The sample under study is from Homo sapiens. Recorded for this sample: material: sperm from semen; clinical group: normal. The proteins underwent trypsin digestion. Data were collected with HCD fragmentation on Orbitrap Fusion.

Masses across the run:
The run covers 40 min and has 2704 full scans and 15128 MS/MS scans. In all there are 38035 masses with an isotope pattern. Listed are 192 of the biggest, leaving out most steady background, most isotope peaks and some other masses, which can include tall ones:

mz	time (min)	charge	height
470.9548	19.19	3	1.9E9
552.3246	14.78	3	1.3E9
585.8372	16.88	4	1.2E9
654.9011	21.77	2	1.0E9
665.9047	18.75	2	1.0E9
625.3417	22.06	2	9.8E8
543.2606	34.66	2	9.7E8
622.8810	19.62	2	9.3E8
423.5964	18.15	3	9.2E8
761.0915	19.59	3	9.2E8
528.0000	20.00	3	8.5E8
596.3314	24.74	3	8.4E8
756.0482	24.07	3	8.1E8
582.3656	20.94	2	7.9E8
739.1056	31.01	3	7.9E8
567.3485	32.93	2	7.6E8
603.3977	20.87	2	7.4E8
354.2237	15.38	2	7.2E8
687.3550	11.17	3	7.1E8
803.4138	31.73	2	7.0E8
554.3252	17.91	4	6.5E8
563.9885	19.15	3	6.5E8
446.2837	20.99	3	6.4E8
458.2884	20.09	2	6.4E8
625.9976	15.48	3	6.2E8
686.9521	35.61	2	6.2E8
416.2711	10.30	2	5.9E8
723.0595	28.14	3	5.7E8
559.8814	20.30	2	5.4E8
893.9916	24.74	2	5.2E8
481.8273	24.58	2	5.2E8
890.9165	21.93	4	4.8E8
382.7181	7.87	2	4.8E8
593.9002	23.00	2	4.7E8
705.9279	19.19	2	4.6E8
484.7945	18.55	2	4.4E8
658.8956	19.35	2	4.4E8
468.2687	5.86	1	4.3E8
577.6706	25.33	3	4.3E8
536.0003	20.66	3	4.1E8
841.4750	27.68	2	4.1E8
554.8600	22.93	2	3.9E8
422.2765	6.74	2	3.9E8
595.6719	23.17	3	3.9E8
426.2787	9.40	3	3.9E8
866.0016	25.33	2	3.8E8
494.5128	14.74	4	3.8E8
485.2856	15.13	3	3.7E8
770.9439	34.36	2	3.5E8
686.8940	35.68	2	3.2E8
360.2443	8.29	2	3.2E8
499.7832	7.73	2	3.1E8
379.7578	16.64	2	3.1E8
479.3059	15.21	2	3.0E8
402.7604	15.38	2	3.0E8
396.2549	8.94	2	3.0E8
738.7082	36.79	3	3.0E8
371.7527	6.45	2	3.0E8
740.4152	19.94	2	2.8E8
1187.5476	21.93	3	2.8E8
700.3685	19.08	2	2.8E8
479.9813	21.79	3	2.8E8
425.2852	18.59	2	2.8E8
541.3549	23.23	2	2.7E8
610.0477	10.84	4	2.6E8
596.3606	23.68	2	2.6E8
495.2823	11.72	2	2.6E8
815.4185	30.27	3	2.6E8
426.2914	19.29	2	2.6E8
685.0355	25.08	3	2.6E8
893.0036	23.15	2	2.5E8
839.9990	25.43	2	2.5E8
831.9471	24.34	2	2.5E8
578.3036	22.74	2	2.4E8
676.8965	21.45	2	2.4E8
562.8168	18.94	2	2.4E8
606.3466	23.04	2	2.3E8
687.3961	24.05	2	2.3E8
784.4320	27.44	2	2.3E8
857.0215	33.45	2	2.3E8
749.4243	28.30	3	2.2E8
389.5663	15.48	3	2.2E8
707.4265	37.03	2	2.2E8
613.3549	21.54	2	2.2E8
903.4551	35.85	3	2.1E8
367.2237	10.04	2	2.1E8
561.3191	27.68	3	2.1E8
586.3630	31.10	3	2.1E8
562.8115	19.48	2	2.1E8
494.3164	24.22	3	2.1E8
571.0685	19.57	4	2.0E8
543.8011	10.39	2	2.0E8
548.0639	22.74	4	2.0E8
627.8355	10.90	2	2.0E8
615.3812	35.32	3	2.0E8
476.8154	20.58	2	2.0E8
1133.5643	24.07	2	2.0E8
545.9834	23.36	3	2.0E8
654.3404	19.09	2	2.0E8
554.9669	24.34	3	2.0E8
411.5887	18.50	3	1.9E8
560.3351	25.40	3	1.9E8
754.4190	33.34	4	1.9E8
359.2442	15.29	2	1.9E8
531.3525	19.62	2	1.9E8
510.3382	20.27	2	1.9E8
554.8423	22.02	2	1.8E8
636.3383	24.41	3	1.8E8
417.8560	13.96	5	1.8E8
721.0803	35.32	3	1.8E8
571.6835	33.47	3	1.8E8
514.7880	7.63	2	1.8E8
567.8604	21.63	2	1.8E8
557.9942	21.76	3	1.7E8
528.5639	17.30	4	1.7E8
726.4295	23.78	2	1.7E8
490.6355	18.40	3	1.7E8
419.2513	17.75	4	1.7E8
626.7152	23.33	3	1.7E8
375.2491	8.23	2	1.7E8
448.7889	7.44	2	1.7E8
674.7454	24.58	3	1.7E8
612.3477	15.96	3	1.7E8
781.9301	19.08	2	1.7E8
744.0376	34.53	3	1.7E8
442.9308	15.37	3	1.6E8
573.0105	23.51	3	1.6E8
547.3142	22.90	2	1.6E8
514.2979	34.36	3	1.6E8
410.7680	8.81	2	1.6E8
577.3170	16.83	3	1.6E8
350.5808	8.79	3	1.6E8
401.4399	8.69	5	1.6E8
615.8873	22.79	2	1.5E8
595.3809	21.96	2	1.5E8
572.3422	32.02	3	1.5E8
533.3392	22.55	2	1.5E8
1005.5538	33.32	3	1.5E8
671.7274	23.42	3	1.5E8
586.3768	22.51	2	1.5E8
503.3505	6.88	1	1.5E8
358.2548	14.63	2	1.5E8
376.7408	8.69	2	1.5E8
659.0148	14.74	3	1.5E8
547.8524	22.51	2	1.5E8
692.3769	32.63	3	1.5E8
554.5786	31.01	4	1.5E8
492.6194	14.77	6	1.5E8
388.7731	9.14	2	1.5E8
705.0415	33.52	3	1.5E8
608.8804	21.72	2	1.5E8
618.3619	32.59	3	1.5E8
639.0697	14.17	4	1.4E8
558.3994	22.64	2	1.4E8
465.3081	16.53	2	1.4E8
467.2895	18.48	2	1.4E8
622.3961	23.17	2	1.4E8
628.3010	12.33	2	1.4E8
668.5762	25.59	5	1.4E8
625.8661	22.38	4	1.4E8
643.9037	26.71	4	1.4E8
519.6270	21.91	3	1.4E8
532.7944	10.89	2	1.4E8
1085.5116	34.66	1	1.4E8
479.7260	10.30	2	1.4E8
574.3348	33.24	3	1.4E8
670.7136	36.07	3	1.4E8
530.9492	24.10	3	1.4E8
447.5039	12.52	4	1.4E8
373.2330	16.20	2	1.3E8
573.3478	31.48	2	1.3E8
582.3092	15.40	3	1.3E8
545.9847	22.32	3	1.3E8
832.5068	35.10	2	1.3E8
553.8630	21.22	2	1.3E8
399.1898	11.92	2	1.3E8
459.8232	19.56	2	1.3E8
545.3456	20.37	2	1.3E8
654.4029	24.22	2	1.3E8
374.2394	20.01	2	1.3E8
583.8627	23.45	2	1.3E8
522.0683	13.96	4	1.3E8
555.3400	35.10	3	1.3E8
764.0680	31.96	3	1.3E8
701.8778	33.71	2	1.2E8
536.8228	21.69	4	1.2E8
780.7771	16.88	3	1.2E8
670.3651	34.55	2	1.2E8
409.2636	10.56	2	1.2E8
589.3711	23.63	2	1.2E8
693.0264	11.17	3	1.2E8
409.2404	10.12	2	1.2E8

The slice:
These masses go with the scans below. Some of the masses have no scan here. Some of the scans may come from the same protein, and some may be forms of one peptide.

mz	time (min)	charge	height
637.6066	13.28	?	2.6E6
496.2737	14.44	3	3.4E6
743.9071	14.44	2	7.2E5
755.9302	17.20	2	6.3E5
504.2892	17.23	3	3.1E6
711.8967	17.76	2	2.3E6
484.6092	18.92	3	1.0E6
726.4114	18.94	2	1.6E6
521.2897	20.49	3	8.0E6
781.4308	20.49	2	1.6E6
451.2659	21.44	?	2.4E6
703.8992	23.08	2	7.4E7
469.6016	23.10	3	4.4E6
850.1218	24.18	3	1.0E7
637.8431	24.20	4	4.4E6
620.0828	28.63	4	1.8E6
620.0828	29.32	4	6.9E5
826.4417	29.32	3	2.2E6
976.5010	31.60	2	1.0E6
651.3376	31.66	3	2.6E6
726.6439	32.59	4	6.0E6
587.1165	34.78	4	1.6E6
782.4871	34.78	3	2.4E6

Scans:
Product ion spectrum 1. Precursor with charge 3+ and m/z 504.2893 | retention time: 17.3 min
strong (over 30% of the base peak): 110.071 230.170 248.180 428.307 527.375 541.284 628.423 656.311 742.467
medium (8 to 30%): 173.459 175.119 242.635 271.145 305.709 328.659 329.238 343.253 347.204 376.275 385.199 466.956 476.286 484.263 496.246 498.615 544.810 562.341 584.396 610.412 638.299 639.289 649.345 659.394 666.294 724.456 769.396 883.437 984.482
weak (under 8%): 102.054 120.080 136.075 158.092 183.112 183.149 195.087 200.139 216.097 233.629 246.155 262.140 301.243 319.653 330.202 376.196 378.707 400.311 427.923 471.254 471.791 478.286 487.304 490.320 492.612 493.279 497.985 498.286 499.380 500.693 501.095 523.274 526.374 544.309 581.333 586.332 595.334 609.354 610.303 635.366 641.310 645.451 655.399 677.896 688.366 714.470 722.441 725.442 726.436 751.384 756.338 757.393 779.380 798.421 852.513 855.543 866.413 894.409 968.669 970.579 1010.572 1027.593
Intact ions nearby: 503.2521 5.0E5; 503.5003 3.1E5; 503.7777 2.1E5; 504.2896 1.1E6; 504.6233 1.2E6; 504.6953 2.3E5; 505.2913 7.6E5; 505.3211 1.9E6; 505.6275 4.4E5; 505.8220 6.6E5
Fragment matches:
ion	m/z
y1	175.119
y2	246.155
y3	347.204
y4	484.263
y4²⁺	242.635
y5	541.284
y5²⁺	271.145
y6	656.311
y6²⁺	328.659
y7	769.396
y7²⁺	385.199
y8	883.437
y9	984.482
b1	329.238
b2	428.307
b3	527.375
b4	628.423
b5	742.467
b6	855.543
b7	970.579
b8	1027.593
y1-NH3	158.092
y4-H2O²⁺	233.629
y5-H2O	523.274
y5-H2O²⁺	262.140
y6-H2O	638.299
y6-NH3	639.289
y6-H2O²⁺	319.653
y7-H2O	751.384
y7-H2O²⁺	376.196
y8-NH3	866.413
b4-H2O	610.412
b5-H2O	724.456
b5-NH3	725.442
b8-NH3	1010.572
a1	301.243
a2	400.311
a3	499.380
a5	714.470
parent-H2O³⁺	498.286
parent-NH3³⁺	498.615
internal GH	195.087
internal TN	216.097
imm. H	110.071
tag ion	230.170
Best match: (tmt)-VVVTNLN(deam)GHTAR
Probability correct: 99%

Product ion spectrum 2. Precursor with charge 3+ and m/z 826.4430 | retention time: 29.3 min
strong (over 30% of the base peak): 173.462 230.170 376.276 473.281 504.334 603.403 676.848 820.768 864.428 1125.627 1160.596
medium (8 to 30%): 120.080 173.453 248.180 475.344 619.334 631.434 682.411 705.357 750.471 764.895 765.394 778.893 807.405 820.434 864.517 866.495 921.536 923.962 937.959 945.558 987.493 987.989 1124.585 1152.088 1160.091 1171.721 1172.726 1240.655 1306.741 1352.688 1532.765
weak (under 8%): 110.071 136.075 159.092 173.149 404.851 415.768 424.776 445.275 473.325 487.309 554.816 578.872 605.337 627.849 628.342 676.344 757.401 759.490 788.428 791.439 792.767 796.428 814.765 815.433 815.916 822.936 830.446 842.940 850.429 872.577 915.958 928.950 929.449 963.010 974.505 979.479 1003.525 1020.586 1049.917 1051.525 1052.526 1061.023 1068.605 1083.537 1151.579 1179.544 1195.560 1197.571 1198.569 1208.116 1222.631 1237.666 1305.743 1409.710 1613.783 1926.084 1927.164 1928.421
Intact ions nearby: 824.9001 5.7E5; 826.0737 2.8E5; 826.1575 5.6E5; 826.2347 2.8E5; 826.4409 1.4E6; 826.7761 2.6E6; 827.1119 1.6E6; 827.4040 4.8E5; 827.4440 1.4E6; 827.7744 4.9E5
Fragment matches:
ion	m/z
y1	376.276
y2	504.334
y3	603.403
y4	750.471
y5	864.517
y6	921.536
y7	1068.605
y8	1125.627
y9	1240.655
y11	1532.765
b3²⁺	415.768
b4	945.558
b4²⁺	473.281
b5²⁺	554.816
b6	1237.666
b6²⁺	619.334
b7	1352.688
b7²⁺	676.848
b8	1409.710
b8²⁺	705.357
b9²⁺	778.893
b10²⁺	807.405
b11²⁺	864.428
b12²⁺	937.959
b13²⁺	987.493
b14²⁺	1051.525
y2-NH3	487.309
y10-H2O²⁺	676.344
b12-H2O²⁺	928.950
b12-NH3²⁺	929.449
a2	445.275
parent-H2O³⁺	820.434
parent-NH3³⁺	820.768
internal K(tmt)DYE	765.394
imm. F	120.080
imm. Y	136.075
imm. W	159.092
tag ion	230.170
b13²⁺ iso1	987.989
Best match: (tmt)-GWK(tmt)DYEN(deam)GFGNFVQK(tmt)
Probability correct: 99%

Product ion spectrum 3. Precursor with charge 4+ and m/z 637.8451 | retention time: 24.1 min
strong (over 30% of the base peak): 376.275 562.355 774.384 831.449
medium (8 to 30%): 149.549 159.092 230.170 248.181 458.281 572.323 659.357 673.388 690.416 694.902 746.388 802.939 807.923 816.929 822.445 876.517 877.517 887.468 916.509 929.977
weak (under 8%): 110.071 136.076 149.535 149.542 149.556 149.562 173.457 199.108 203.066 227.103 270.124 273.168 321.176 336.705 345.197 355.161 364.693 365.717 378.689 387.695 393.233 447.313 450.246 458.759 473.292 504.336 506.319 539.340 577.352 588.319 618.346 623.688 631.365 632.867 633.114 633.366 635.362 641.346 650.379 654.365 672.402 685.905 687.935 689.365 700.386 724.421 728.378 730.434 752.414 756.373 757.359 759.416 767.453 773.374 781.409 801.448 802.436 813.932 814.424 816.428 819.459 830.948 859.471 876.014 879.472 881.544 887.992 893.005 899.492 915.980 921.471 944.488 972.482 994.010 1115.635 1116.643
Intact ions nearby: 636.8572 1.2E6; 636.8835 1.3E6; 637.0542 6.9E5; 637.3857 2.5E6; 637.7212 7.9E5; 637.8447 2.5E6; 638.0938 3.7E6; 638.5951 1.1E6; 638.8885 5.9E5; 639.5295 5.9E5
Fragment matches:
ion	m/z
y1	376.275
y2	562.355
y3	690.416
y4	819.459
y5	916.509
y5²⁺	458.759
y7²⁺	694.902
y8²⁺	752.414
y9²⁺	802.939
y10²⁺	831.449
y11²⁺	887.992
b1	345.197
b2	458.281
b3	572.323
b4	659.357
b5	774.384
b6	887.468
b7	944.488
b10²⁺	759.416
b11²⁺	816.929
b13²⁺	929.977
b14²⁺	994.010
y2-NH3²⁺	273.168
y3-H2O	672.402
y3-NH3	673.388
y4-H2O	801.448
y4-NH3	802.436
y5-NH3	899.492
y5-NH3²⁺	450.246
y10-H2O²⁺	822.445
y11-NH3²⁺	879.472
b4-H2O	641.346
b5-H2O	756.373
b5-NH3	757.359
b11-H2O²⁺	807.923
b13-NH3²⁺	921.471
a4	631.365
a5	746.388
a6	859.471
internal PE-CO	199.108
internal SD	203.066
internal PE	227.103
internal PEQ	355.161
internal DK(tmt)	473.292
internal DK(tmt)D	588.319
internal TDK(tmt)D	689.365
imm. W	159.092
tag ion	230.170
Best match: (tmt)-DLNSDIGTDK(tmt)DPEQWK(tmt)
Probability correct: 99%

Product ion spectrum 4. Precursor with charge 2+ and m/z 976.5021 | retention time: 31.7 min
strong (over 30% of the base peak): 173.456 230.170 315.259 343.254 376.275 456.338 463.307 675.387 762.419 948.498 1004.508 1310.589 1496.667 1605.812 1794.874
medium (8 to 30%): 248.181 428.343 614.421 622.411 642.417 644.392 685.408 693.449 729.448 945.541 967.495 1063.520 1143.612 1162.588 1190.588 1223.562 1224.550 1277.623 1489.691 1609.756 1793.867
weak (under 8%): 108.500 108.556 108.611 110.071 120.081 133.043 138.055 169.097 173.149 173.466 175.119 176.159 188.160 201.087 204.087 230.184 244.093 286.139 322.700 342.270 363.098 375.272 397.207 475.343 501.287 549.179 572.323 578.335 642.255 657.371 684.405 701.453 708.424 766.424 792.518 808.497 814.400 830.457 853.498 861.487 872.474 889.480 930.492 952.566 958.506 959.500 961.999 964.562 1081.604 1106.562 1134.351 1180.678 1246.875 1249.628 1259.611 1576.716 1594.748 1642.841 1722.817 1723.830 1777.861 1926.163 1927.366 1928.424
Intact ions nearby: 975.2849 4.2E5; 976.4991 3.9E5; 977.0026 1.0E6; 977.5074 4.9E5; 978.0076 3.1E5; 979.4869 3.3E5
Fragment matches:
ion	m/z
y1	376.275
y2	463.307
y3	578.335
y4	675.387
y5	762.419
y6	948.498
y7	1063.520
y8	1223.562
y9	1310.589
y10	1496.667
y11	1609.756
b1	343.254
b2	456.338
b3	642.417
b4	729.448
b5	889.480
b6	1004.508
b7	1190.588
b8	1277.623
b10	1489.691
b11	1576.716
y4-H2O	657.371
y6-H2O	930.492
b8-H2O	1259.611
a1	315.259
a2	428.343
a3	614.421
a4	701.453
a5	861.487
a7	1162.588
a8	1249.628
parent-H2O²⁺	967.495
internal SC(cam)D	363.098
internal WSC(cam)D	549.179
imm. C(cam)	133.043
tag ion	230.170
Best match: (tmt)-IIWSC(cam)DWSPDSK(tmt)
Probability correct: 99%

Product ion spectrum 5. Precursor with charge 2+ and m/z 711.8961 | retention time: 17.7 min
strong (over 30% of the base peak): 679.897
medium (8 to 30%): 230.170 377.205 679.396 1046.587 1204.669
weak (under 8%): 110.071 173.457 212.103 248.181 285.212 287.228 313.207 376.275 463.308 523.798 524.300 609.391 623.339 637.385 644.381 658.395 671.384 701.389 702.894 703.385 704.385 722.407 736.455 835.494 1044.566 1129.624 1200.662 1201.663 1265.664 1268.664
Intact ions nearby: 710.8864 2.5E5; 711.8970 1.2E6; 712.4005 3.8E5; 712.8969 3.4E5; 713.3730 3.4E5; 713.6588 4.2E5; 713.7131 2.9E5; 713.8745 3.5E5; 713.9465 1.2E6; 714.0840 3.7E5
Fragment matches:
ion	m/z
y1	376.275
y2	463.308
y3	623.339
y4	722.407
y5	835.494
y7	1046.587
y7²⁺	523.798
b1	377.205
b4	701.389
b3-CH4SO	524.300
b4-CH4SO	637.385
b5-CH4SO	736.455
parent-CH4SO²⁺	679.897
parent-H2O²⁺	702.894
parent-NH3²⁺	703.385
tag ion	230.170
Best match: (tmt)-M(ox)PNIVC(cam)SK(tmt)
Probability correct: 99%

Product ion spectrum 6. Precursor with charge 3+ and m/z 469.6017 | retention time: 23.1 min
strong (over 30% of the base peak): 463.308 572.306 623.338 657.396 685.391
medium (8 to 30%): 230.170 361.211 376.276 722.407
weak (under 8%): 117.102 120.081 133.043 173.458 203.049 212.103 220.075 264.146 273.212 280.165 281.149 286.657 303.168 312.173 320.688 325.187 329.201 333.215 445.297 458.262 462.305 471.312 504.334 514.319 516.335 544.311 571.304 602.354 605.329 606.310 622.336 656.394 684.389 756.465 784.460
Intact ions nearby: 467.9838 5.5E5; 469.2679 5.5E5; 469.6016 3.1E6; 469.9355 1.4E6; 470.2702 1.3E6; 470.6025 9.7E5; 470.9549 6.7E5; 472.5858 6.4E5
Against scan 5, this peptide measures about 15.99 Da lighter. Recurring here: that scan's y1, y2, y3 and y4. Moved by the same mass: scan 5's b1 to 361.211, b4 to 685.391.
Fragment matches:
ion	m/z
y1	376.276
y2	463.308
y3	623.338
y3²⁺	312.173
y4	722.407
b1	361.211
b2	458.262
b3	572.306
b4	685.391
b5	784.460
y2-H2O	445.297
y3-H2O	605.329
y3-NH3	606.310
y3-H2O²⁺	303.168
a1	333.215
a3	544.311
a4	657.396
a5	756.465
internal PN	212.103
internal PNI	325.187
imm. C(cam)	133.043
tag ion	230.170
Best match: (tmt)-MPNIVC(cam)SK(tmt)
Probability correct: 99%

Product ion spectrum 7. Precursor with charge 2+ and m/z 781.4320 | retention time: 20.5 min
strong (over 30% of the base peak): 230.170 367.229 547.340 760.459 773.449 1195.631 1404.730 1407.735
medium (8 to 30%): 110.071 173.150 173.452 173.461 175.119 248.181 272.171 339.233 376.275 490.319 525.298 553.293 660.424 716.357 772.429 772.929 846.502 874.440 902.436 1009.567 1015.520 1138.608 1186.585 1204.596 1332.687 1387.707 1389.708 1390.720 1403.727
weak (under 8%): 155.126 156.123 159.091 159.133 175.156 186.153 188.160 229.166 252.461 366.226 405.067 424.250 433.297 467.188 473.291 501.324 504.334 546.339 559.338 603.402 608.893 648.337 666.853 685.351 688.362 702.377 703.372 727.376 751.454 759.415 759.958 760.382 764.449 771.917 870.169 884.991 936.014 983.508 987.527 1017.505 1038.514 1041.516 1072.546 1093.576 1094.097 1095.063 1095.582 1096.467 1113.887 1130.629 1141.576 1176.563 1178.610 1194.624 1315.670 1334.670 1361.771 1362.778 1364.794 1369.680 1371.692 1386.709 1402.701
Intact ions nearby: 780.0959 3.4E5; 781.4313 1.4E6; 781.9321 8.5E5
Fragment matches:
ion	m/z
y1	376.275
y2	490.319
y3	547.340
y4	660.424
y5	846.502
y6	1009.567
y7	1138.608
y8	1195.631
b1	367.229
b2	424.250
b3	553.293
b4	716.357
b5	902.436
b6	1015.520
b7	1072.546
b8	1186.585
y2-NH3	473.291
y8-NH3	1178.610
a1	339.233
a3	525.298
a4	688.362
a5	874.440
a6	987.527
parent-H2O²⁺	772.429
imm. H	110.071
imm. W	159.091
tag ion	230.170
parent-H2O²⁺ iso1	772.929
Best match: (tmt)-HGEYWLGNK(tmt)
Probability correct: 99%

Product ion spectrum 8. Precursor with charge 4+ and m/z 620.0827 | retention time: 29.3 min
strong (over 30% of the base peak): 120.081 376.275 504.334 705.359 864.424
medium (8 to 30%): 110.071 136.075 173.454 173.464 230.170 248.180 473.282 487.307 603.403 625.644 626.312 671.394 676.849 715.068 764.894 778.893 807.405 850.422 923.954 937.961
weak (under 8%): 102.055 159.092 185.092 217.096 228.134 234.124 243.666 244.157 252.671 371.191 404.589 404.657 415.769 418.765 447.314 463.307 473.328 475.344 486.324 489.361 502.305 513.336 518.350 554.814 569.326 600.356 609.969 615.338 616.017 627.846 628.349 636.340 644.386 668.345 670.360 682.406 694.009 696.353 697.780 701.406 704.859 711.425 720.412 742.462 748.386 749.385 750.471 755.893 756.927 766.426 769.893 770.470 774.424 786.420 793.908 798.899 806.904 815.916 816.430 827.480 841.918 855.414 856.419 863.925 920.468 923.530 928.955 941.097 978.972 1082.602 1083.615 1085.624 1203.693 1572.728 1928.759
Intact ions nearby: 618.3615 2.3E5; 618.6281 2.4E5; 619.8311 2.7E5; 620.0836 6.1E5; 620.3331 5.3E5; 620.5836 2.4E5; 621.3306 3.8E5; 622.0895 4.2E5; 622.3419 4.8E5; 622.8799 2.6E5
Same neutral mass as scan 2, in a different charge state and at about the same time. The peaks in common include that scan's b9²⁺, b10²⁺, b11²⁺, b12²⁺, y1, y2, y3 and y4.
Fragment matches:
ion	m/z
y1	376.275
y2	504.334
y2²⁺	252.671
y3	603.403
y4	750.471
b3²⁺	415.769
b4²⁺	473.282
b5²⁺	554.814
b7²⁺	676.849
b8²⁺	705.359
b9²⁺	778.893
b10²⁺	807.405
b11²⁺	864.424
b12²⁺	937.961
y2-H2O	486.324
y2-NH3	487.307
y2-NH3²⁺	244.157
b8-H2O²⁺	696.353
b9-H2O²⁺	769.893
b11-H2O²⁺	855.414
b12-H2O²⁺	928.955
b13-NH3²⁺	978.972
internal VQ	228.134
imm. E	102.055
imm. F	120.081
imm. Y	136.075
imm. W	159.092
tag ion	230.170
Best match: (tmt)-GWK(tmt)DYEN(deam)GFGNFVQK(tmt)
Probability correct: 95%

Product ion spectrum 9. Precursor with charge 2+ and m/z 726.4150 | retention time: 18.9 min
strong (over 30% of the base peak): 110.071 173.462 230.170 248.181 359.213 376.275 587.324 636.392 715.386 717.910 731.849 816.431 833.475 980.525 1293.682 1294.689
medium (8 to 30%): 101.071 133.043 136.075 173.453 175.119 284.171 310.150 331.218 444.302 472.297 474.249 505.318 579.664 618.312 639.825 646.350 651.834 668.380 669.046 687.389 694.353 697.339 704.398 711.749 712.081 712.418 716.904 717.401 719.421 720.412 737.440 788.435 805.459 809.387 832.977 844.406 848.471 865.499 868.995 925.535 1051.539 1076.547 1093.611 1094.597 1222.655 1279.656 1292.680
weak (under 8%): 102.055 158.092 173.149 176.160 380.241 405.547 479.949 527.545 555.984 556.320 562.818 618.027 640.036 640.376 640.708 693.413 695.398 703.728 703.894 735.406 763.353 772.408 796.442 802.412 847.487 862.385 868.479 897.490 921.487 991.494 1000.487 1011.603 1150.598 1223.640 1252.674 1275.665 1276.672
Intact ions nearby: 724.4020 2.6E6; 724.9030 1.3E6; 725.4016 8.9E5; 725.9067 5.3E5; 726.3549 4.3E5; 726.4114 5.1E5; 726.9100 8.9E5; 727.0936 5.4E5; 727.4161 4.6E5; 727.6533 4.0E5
Fragment matches:
ion	m/z
y1	376.275
y3	636.392
y4	737.440
y5	865.499
y6	980.525
y7	1093.611
b1	359.213
b2	472.297
b3	587.324
b4	715.386
b5	816.431
b7	1076.547
y4-NH3	720.412
y5-H2O	847.487
y5-NH3	848.471
a1	331.218
a2	444.302
a4	687.389
a5	788.435
parent-H2O²⁺	717.401
imm. Q	101.071
imm. E	102.055
imm. Y	136.075
tag ion	230.170
parent-H2O²⁺ iso1	717.910
Best match: (tmt)-EIDQTPYK(tmt)
Probability correct: 99%

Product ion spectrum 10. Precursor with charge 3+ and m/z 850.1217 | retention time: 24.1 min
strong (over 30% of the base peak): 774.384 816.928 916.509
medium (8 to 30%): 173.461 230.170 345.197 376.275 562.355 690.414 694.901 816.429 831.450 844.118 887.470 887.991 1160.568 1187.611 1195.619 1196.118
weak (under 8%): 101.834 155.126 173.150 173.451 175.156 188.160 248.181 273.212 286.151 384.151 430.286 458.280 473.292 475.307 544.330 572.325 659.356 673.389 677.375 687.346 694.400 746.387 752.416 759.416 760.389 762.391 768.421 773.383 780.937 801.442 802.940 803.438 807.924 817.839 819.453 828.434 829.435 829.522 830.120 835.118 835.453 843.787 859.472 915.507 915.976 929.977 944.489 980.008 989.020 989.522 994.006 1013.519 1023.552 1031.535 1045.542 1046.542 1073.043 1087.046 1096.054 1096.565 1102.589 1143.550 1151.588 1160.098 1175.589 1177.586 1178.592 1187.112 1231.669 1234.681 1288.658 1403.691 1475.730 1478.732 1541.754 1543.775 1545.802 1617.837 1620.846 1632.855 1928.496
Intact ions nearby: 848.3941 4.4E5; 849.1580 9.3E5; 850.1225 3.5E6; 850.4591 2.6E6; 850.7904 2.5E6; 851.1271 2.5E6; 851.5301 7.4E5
The same neutral mass as scan 3, at another charge and at about the same time. Shared peaks include scan 3's y3, y4, y5, y7²⁺, y8²⁺, y9²⁺, y10²⁺ and y11²⁺.
Fragment matches:
ion	m/z
y1	376.275
y2	562.355
y3	690.414
y4	819.453
y5	916.509
y6	1031.535
y7²⁺	694.901
y8²⁺	752.416
y9²⁺	802.940
y10²⁺	831.450
y11²⁺	887.991
y13²⁺	989.020
y15²⁺	1102.589
b1	345.197
b2	458.280
b3	572.325
b4	659.356
b5	774.384
b6	887.470
b7	944.489
b8	1045.542
b9	1160.568
b10²⁺	759.416
b11	1632.855
b11²⁺	816.928
b13²⁺	929.977
b14²⁺	994.006
b15²⁺	1087.046
y3-NH3	673.389
y4-H2O	801.442
y6-H2O	1013.519
y13-H2O²⁺	980.008
b11-H2O²⁺	807.924
a2	430.286
a3	544.330
a5	746.387
a6	859.472
parent-H2O³⁺	844.118
internal DK(tmt)	473.292
tag ion	230.170
y9²⁺ iso1	803.438
y13²⁺ iso1	989.522
Best match: (tmt)-DLNSDIGTDK(tmt)DPEQWK(tmt)
Probability correct: 99%

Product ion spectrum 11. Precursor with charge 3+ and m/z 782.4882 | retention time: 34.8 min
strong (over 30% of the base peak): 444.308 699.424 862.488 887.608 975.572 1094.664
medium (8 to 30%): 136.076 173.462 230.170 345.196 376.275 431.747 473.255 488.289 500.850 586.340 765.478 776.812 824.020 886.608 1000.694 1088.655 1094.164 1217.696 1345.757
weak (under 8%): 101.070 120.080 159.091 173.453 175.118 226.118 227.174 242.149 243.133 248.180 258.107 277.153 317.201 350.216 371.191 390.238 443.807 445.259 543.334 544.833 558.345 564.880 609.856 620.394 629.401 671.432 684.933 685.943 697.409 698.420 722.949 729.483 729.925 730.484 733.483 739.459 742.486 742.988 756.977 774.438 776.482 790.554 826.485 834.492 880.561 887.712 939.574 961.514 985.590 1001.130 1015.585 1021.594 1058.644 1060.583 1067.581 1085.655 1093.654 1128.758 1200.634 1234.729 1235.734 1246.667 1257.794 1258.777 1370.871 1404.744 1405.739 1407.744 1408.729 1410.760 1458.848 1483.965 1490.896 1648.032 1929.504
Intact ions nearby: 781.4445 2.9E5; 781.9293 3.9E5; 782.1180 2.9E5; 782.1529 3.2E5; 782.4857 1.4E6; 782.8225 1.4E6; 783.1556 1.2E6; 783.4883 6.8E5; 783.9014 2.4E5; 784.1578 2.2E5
Fragment matches:
ion	m/z
y1	376.275
y3	790.554
y4	887.608
y4²⁺	444.308
y5	1000.694
y5²⁺	500.850
y6	1128.758
y6²⁺	564.880
y7	1257.794
y7²⁺	629.401
y8	1370.871
y8²⁺	685.943
y9	1483.965
y9²⁺	742.486
y10²⁺	824.020
y11²⁺	880.561
y13²⁺	1001.130
b1	345.196
b2	473.255
b3	586.340
b4	699.424
b5	862.488
b6	975.572
b7	1088.655
b8	1217.696
b9	1345.757
b10	1458.848
b13²⁺	985.590
y7-H2O²⁺	620.394
y9-H2O²⁺	733.483
a1	317.201
a2	445.259
a3	558.345
a4	671.432
a5	834.492
parent-H2O³⁺	776.482
parent-NH3³⁺	776.812
internal LI	227.174
internal QL	242.149
internal LE	243.133
internal EQ	258.107
internal IY	277.153
internal LEQ	371.191
internal LIY	390.238
imm. Q	101.070
imm. Y	136.076
tag ion	230.170
y9²⁺ iso1	742.988
Best match: (tmt)-DQLIYLLEQLPGK(tmt)K(tmt)
Probability correct: 99%

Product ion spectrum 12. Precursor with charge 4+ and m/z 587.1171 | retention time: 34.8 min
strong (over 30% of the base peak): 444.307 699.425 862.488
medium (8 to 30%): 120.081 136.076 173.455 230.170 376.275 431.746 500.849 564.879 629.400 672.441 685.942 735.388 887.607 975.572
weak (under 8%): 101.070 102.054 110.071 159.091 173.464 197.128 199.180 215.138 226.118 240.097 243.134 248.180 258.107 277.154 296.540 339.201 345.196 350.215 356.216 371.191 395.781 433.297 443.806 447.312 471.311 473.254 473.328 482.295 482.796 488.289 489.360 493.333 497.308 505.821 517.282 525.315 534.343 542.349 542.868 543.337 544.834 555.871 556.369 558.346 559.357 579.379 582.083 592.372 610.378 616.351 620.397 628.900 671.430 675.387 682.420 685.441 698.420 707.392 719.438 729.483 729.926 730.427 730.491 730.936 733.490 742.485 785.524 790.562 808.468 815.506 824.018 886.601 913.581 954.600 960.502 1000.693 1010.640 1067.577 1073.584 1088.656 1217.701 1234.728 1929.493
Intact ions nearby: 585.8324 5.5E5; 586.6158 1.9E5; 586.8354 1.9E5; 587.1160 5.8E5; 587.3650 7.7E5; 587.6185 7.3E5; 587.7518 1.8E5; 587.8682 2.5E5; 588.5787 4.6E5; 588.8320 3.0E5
The same neutral mass as scan 11, in a different charge state and at about the same time. Recurring here: scan 11's y4²⁺, y5, y5²⁺, y6²⁺, y7²⁺, y8²⁺, y9²⁺ and y10²⁺.
Fragment matches:
ion	m/z
y1	376.275
y3	790.562
y3²⁺	395.781
y4	887.607
y4²⁺	444.307
y4³⁺	296.540
y5	1000.693
y5²⁺	500.849
y6²⁺	564.879
y7²⁺	629.400
y8²⁺	685.942
y9²⁺	742.485
y10²⁺	824.018
b1	345.196
b2	473.254
b4	699.425
b5	862.488
b6	975.572
b7	1088.656
b8	1217.701
y6-NH3²⁺	556.369
y7-H2O²⁺	620.397
y10-NH3²⁺	815.506
a3	558.346
a4	671.430
internal LE-CO	215.138
internal EQ-H2O	240.097
internal LE	243.134
internal EQ	258.107
internal IY	277.154
internal QLP	339.201
internal LLE	356.216
internal LEQ	371.191
imm. Q	101.070
imm. E	102.054
imm. Y	136.076
tag ion	230.170
Best match: (tmt)-DQLIYLLEQLPGK(tmt)K(tmt)
Probability correct: 99%

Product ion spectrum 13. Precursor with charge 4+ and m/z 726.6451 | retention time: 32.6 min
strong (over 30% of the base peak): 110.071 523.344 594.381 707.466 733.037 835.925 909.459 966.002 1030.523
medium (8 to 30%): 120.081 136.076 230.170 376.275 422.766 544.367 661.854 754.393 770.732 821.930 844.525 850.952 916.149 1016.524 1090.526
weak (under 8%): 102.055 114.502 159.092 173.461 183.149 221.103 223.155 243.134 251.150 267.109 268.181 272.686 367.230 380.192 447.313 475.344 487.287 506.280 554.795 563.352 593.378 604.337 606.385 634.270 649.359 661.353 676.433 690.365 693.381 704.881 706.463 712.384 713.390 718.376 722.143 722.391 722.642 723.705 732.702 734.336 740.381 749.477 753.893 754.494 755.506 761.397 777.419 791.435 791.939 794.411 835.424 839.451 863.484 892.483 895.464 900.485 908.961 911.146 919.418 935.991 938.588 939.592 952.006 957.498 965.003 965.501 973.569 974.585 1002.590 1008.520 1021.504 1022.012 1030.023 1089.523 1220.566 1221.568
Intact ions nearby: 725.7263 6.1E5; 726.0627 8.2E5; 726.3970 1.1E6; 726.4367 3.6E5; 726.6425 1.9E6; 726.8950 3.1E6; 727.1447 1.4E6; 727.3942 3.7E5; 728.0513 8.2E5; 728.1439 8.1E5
Fragment matches:
ion	m/z
y1	376.275
y2	523.344
y3	594.381
y4	707.466
y5	844.525
y5²⁺	422.766
y6	973.569
y6²⁺	487.287
y12²⁺	791.435
b2	506.280
b6²⁺	604.337
b7²⁺	661.854
b8²⁺	690.365
b10²⁺	754.393
b11²⁺	835.925
b12²⁺	909.459
b13²⁺	966.002
b14²⁺	1030.523
b15³⁺	733.037
b16³⁺	770.732
b17³⁺	794.411
b14-NH3²⁺	1022.012
parent-H2O⁴⁺	722.143
parent-NH3⁴⁺	722.391
internal HL-CO	223.155
internal LE	243.134
internal HL	251.150
internal EH	267.109
internal LEH	380.192
imm. E	102.055
imm. H	110.071
imm. F	120.081
imm. Y	136.076
tag ion	230.170
parent-NH3⁴⁺ iso1	722.642
y12²⁺ iso1	791.939
Best match: (tmt)-FETEK(tmt)NN(deam)GAGYFLEHLAFK(tmt)
Probability correct: 95%

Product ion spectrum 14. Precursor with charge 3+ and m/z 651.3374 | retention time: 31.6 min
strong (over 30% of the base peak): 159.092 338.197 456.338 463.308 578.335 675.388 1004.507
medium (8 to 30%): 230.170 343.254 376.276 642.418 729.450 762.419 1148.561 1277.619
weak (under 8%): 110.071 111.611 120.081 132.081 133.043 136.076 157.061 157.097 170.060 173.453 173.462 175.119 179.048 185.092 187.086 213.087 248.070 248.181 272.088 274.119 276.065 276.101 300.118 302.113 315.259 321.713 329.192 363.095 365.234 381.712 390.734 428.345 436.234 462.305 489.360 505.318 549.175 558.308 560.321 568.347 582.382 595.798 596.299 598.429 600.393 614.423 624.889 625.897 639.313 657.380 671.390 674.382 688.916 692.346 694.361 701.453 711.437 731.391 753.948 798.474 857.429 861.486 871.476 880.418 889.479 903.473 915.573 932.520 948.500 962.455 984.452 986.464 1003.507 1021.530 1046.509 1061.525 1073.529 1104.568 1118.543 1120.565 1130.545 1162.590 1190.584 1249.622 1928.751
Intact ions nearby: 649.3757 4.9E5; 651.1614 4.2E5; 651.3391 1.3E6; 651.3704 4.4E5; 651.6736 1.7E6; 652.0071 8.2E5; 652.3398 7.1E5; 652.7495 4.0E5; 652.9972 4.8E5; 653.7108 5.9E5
Same neutral mass as scan 4, at another charge and at about the same time. Recurring here: that scan's b7, b8, y1, y2, y3, y4, y5 and y6.
Fragment matches:
ion	m/z
y1	376.276
y2	463.308
y3	578.335
y4	675.388
y4²⁺	338.197
y5	762.419
y5²⁺	381.712
y6	948.500
b1	343.254
b2	456.338
b3	642.418
b4	729.450
b5	889.479
b6	1004.507
b7	1190.584
b8	1277.619
y3-H2O	560.321
y4-H2O	657.380
y4-H2O²⁺	329.192
b4-H2O	711.437
b5-H2O	871.476
a1	315.259
a2	428.345
a3	614.423
a4	701.453
a5	861.486
a7	1162.590
a8	1249.622
internal SP-CO	157.097
internal SP	185.092
internal PD	213.087
internal SC(cam)	248.070
internal WS	274.119
internal C(cam)D	276.065
internal SPD	300.118
internal DW	302.113
internal SC(cam)D	363.095
internal WSC(cam)D	549.175
imm. C(cam)	133.043
imm. W	159.092
tag ion	230.170
Best match: (tmt)-IIWSC(cam)DWSPDSK(tmt)
Probability correct: 99%

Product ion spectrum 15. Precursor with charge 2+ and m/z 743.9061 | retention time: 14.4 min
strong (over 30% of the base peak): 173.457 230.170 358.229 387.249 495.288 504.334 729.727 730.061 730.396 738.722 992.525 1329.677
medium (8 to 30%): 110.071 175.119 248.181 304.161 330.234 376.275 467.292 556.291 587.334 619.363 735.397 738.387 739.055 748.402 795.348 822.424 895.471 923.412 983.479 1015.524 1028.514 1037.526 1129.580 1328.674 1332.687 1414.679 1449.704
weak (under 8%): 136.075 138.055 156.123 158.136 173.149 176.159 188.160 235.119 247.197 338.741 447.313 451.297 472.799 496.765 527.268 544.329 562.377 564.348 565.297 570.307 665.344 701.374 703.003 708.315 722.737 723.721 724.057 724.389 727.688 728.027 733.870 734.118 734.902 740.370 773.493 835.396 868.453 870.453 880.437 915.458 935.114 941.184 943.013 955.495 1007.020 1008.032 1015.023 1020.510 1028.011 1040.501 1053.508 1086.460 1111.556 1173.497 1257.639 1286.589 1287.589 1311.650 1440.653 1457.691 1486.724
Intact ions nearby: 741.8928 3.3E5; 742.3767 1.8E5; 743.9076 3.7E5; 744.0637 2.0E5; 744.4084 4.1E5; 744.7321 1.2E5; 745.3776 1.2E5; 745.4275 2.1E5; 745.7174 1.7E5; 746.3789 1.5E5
Fragment matches:
ion	m/z
y1	376.275
y2	447.313
y3	504.334
y4	619.363
y5	748.402
y6	895.471
y7	992.525
y7²⁺	496.765
y8	1129.580
y8²⁺	565.297
b1	358.229
b2	495.288
b5	868.453
b6	983.479
b7	1040.501
y5-H2O	730.396
y8-H2O²⁺	556.291
a1	330.234
a2	467.292
a3	564.348
parent-H2O²⁺	734.902
parent-NH3²⁺	735.397
imm. H	110.071
tag ion	230.170
Best match: (tmt)-QHPFEDGAK(tmt)
Probability correct: 99%

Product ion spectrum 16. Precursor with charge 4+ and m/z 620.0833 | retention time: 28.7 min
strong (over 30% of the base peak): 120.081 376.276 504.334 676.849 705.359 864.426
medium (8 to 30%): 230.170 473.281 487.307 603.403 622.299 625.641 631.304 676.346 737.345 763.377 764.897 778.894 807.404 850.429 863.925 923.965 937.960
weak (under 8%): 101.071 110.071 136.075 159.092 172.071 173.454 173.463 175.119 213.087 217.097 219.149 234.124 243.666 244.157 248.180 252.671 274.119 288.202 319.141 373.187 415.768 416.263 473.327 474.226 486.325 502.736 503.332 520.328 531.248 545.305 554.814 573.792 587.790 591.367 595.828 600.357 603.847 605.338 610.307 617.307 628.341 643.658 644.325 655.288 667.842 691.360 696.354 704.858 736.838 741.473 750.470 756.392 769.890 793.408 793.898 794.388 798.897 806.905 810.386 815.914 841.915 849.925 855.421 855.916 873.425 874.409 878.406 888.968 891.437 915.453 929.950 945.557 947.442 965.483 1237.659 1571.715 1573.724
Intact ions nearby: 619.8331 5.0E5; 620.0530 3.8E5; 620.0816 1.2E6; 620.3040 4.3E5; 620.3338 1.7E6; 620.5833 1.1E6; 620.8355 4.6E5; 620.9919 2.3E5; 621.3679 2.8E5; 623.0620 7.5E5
The same precursor as scan 8. The peaks in common include scan 8's b10²⁺, b11²⁺, b12²⁺, y1, y2, y2²⁺, y3 and y4.
Fragment matches:
ion	m/z
y1	376.276
y2	504.334
y2²⁺	252.671
y3	603.403
y4	750.470
b3²⁺	415.768
b4	945.557
b4²⁺	473.281
b5²⁺	554.814
b6	1237.659
b7²⁺	676.849
b8²⁺	705.359
b9²⁺	778.894
b10²⁺	807.404
b11²⁺	864.426
b12²⁺	937.960
y2-H2O	486.325
y2-NH3	487.307
y2-NH3²⁺	244.157
y10-H2O²⁺	676.346
b7-H2O²⁺	667.842
b8-H2O²⁺	696.354
b9-H2O²⁺	769.890
b10-NH3²⁺	798.897
b11-H2O²⁺	855.421
b11-NH3²⁺	855.916
internal GN	172.071
internal FGN	319.141
imm. Q	101.071
imm. F	120.081
imm. Y	136.075
imm. W	159.092
tag ion	230.170
Best match: (tmt)-GWK(tmt)DYEN(deam)GFGNFVQK(tmt)
Probability correct: 98%

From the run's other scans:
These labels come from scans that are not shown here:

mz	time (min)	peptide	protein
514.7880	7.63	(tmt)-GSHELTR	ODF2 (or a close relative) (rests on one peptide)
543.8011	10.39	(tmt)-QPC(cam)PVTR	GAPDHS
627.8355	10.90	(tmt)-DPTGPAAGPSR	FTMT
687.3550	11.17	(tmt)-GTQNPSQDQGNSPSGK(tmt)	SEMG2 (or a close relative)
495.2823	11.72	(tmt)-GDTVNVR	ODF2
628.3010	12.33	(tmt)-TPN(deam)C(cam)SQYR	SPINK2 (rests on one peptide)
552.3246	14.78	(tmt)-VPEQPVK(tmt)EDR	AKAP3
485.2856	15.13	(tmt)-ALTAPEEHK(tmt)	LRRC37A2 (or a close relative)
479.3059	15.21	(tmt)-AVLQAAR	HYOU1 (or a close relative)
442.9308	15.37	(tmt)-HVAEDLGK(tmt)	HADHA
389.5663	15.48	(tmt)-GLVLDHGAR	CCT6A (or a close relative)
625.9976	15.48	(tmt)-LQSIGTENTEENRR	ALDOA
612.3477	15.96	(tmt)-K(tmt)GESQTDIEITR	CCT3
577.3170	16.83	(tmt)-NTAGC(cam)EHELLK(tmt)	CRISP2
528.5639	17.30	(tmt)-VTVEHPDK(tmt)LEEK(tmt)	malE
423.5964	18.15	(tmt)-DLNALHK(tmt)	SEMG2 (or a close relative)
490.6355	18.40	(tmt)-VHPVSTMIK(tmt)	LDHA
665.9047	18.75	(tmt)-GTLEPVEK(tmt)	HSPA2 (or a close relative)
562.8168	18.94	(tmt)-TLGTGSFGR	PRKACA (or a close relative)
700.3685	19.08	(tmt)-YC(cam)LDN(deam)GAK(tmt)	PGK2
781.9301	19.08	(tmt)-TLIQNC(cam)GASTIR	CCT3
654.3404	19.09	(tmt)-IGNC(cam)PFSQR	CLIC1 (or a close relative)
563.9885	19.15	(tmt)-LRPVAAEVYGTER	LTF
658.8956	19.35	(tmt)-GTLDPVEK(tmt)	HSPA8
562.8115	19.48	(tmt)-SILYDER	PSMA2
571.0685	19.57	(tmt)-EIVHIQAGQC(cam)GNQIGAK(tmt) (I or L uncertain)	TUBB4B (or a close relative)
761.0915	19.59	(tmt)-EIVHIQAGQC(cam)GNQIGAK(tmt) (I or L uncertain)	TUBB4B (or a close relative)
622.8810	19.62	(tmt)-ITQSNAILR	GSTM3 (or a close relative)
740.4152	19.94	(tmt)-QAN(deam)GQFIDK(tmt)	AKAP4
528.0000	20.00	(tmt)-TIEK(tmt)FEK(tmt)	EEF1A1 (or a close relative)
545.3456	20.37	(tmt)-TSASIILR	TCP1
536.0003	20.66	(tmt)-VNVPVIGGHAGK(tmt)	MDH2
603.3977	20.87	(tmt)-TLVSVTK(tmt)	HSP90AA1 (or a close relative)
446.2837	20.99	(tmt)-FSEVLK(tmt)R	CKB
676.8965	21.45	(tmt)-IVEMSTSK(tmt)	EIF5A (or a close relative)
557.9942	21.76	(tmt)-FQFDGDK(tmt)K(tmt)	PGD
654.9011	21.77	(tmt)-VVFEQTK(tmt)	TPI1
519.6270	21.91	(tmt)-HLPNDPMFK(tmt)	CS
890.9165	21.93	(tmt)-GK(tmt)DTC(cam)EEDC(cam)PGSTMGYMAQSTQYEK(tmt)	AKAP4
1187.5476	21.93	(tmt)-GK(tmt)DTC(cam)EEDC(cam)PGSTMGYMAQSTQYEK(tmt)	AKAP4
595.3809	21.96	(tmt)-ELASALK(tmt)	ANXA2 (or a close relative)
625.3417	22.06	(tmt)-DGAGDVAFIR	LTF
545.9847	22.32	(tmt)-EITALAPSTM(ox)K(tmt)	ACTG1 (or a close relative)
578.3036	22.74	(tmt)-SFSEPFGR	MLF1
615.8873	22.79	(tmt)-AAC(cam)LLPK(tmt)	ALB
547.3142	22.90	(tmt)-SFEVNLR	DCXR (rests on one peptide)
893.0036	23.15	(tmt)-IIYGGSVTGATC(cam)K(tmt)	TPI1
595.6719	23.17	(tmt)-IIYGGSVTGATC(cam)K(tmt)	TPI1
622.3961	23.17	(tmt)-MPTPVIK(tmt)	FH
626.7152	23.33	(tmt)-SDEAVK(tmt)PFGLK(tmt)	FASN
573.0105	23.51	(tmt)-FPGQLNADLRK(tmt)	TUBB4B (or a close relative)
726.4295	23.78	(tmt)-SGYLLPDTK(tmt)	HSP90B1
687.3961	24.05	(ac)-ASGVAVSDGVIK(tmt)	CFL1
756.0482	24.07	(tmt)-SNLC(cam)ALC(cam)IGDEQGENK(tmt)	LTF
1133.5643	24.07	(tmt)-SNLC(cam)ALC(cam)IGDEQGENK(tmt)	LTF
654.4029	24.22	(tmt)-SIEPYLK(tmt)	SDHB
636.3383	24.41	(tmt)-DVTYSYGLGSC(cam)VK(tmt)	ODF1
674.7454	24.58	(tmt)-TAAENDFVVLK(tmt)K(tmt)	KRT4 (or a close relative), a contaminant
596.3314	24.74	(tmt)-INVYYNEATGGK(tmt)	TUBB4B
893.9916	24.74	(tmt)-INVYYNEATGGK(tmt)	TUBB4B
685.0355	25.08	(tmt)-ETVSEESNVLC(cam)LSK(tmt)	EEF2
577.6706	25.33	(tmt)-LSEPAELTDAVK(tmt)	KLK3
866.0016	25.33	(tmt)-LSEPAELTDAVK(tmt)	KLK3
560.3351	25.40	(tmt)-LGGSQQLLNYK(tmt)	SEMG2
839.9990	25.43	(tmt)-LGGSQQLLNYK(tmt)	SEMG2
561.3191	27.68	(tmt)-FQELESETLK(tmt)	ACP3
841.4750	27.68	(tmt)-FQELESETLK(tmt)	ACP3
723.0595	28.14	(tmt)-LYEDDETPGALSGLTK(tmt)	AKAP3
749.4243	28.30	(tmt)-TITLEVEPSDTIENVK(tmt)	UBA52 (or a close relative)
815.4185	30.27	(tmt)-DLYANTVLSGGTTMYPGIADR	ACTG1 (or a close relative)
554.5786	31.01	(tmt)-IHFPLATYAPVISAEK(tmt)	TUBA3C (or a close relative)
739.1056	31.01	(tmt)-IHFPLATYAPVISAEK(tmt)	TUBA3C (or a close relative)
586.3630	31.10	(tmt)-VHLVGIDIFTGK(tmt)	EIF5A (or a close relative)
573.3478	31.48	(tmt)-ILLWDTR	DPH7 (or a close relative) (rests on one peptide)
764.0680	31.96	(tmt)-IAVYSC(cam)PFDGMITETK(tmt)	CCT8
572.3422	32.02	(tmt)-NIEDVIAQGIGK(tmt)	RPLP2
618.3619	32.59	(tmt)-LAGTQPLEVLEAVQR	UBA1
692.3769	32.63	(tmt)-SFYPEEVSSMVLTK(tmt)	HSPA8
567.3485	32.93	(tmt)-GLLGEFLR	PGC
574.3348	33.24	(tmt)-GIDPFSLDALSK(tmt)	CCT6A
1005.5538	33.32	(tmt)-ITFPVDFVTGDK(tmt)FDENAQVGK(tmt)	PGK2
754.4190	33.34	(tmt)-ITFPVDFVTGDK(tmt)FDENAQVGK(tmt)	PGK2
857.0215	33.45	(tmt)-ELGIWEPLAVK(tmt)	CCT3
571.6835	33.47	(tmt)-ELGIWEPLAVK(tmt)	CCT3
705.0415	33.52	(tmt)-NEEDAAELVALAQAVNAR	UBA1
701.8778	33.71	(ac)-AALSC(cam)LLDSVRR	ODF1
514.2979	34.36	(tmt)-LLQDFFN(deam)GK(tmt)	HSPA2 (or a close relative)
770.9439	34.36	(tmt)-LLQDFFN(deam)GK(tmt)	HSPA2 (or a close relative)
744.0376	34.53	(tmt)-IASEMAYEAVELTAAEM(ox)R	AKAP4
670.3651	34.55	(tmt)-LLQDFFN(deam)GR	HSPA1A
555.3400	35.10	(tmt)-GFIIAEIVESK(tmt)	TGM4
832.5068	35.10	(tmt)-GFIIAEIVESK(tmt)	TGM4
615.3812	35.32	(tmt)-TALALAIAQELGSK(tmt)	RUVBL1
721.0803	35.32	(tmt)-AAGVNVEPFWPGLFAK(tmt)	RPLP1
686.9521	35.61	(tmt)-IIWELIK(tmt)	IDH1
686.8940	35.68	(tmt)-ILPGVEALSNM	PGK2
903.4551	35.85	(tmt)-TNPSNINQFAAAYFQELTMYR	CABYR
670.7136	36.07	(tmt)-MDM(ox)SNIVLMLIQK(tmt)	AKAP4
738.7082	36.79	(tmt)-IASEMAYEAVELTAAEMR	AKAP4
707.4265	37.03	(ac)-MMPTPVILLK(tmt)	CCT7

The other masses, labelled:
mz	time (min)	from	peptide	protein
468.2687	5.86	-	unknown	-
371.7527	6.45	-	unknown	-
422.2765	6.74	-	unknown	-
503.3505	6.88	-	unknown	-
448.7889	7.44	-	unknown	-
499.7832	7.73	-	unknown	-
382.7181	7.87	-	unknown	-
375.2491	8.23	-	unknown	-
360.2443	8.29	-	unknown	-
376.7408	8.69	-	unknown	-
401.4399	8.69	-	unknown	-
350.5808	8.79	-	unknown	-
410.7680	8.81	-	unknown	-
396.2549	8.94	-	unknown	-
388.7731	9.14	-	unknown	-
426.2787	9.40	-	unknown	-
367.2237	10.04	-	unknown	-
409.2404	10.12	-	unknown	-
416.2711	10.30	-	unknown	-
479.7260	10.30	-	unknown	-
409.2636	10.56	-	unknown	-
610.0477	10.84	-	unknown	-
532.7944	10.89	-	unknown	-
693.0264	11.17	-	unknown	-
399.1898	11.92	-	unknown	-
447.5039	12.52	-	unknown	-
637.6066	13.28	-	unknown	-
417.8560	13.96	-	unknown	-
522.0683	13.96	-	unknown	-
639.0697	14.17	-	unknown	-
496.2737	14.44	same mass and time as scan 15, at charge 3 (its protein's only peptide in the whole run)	(tmt)-QHPFEDGAK(tmt)	GAK (rests on one peptide)
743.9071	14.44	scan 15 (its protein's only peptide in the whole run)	(tmt)-QHPFEDGAK(tmt)	GAK (rests on one peptide)
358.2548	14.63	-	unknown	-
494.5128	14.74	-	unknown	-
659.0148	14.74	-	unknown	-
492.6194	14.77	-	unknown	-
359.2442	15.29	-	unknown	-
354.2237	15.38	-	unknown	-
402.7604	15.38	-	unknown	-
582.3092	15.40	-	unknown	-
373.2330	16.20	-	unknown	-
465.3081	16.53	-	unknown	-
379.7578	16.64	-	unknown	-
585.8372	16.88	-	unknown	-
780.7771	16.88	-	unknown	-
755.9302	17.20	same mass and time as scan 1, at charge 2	(tmt)-VVVTNLN(deam)GHTAR	ELP2
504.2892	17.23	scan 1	(tmt)-VVVTNLN(deam)GHTAR	ELP2
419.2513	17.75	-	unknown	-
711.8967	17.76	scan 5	(tmt)-M(ox)PNIVC(cam)SK(tmt)	LDHAL6B
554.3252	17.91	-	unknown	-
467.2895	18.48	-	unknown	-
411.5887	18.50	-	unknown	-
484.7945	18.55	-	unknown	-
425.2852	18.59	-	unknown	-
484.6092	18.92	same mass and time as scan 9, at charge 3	(tmt)-EIDQTPYK(tmt)	AOX1
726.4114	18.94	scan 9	(tmt)-EIDQTPYK(tmt)	AOX1
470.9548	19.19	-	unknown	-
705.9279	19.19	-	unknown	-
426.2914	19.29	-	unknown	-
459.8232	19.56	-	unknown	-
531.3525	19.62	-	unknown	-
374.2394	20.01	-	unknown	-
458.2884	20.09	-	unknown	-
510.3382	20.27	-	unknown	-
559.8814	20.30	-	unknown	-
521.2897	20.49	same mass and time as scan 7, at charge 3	(tmt)-HGEYWLGNK(tmt)	FGL1
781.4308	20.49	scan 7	(tmt)-HGEYWLGNK(tmt)	FGL1
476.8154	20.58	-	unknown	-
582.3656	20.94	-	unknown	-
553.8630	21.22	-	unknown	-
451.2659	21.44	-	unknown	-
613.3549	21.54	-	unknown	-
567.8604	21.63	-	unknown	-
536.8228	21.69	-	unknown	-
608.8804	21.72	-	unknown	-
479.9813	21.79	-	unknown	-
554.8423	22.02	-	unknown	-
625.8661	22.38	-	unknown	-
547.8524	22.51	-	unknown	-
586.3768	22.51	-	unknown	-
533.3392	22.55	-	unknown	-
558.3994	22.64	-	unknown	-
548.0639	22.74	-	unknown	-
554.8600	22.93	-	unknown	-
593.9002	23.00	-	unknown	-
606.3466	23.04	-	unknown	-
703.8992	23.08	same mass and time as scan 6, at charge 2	(tmt)-MPNIVC(cam)SK(tmt)	LDHAL6B
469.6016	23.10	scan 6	(tmt)-MPNIVC(cam)SK(tmt)	LDHAL6B
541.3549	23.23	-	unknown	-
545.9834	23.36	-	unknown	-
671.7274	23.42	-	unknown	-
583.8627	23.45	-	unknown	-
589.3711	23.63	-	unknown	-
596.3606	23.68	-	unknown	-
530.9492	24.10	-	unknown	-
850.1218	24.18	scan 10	(tmt)-DLNSDIGTDK(tmt)DPEQWK(tmt)	LDHAL6B
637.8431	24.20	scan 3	(tmt)-DLNSDIGTDK(tmt)DPEQWK(tmt)	LDHAL6B
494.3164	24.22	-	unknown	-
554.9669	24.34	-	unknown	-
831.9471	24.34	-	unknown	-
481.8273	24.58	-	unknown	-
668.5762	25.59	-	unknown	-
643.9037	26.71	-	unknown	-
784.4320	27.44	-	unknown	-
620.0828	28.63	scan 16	(tmt)-GWK(tmt)DYEN(deam)GFGNFVQK(tmt)	FGL1
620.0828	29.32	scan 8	(tmt)-GWK(tmt)DYEN(deam)GFGNFVQK(tmt)	FGL1
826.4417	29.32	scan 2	(tmt)-GWK(tmt)DYEN(deam)GFGNFVQK(tmt)	FGL1
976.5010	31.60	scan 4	(tmt)-IIWSC(cam)DWSPDSK(tmt)	ELP2
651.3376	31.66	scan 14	(tmt)-IIWSC(cam)DWSPDSK(tmt)	ELP2
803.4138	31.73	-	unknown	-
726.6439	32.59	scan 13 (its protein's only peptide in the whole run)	(tmt)-FETEK(tmt)NN(deam)GAGYFLEHLAFK(tmt)	UQCRC1 (rests on one peptide)
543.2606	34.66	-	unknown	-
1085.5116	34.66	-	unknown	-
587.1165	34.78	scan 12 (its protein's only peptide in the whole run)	(tmt)-DQLIYLLEQLPGK(tmt)K(tmt)	VPS33B (rests on one peptide)
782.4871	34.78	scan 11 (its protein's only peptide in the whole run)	(tmt)-DQLIYLLEQLPGK(tmt)K(tmt)	VPS33B (rests on one peptide)

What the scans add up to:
- Scans 1, 4 and 14: 2 peptides of Elongator complex protein 2 (ELP2, Q6IA86). These scans cover residues 49-60 and 671-682 of its 826 residues.
- Scans 2, 7, 8 and 16: 2 peptides of Fibrinogen-like protein 1 (FGL1, Q08830). These scans cover residues 136-159 of its 312 residues.
- Scans 3, 5, 6 and 10: 2 peptides of L-lactate dehydrogenase A-like 6B (LDHAL6B, Q9BYZ2). These scans cover residues 123-130 and 262-277 of its 381 residues.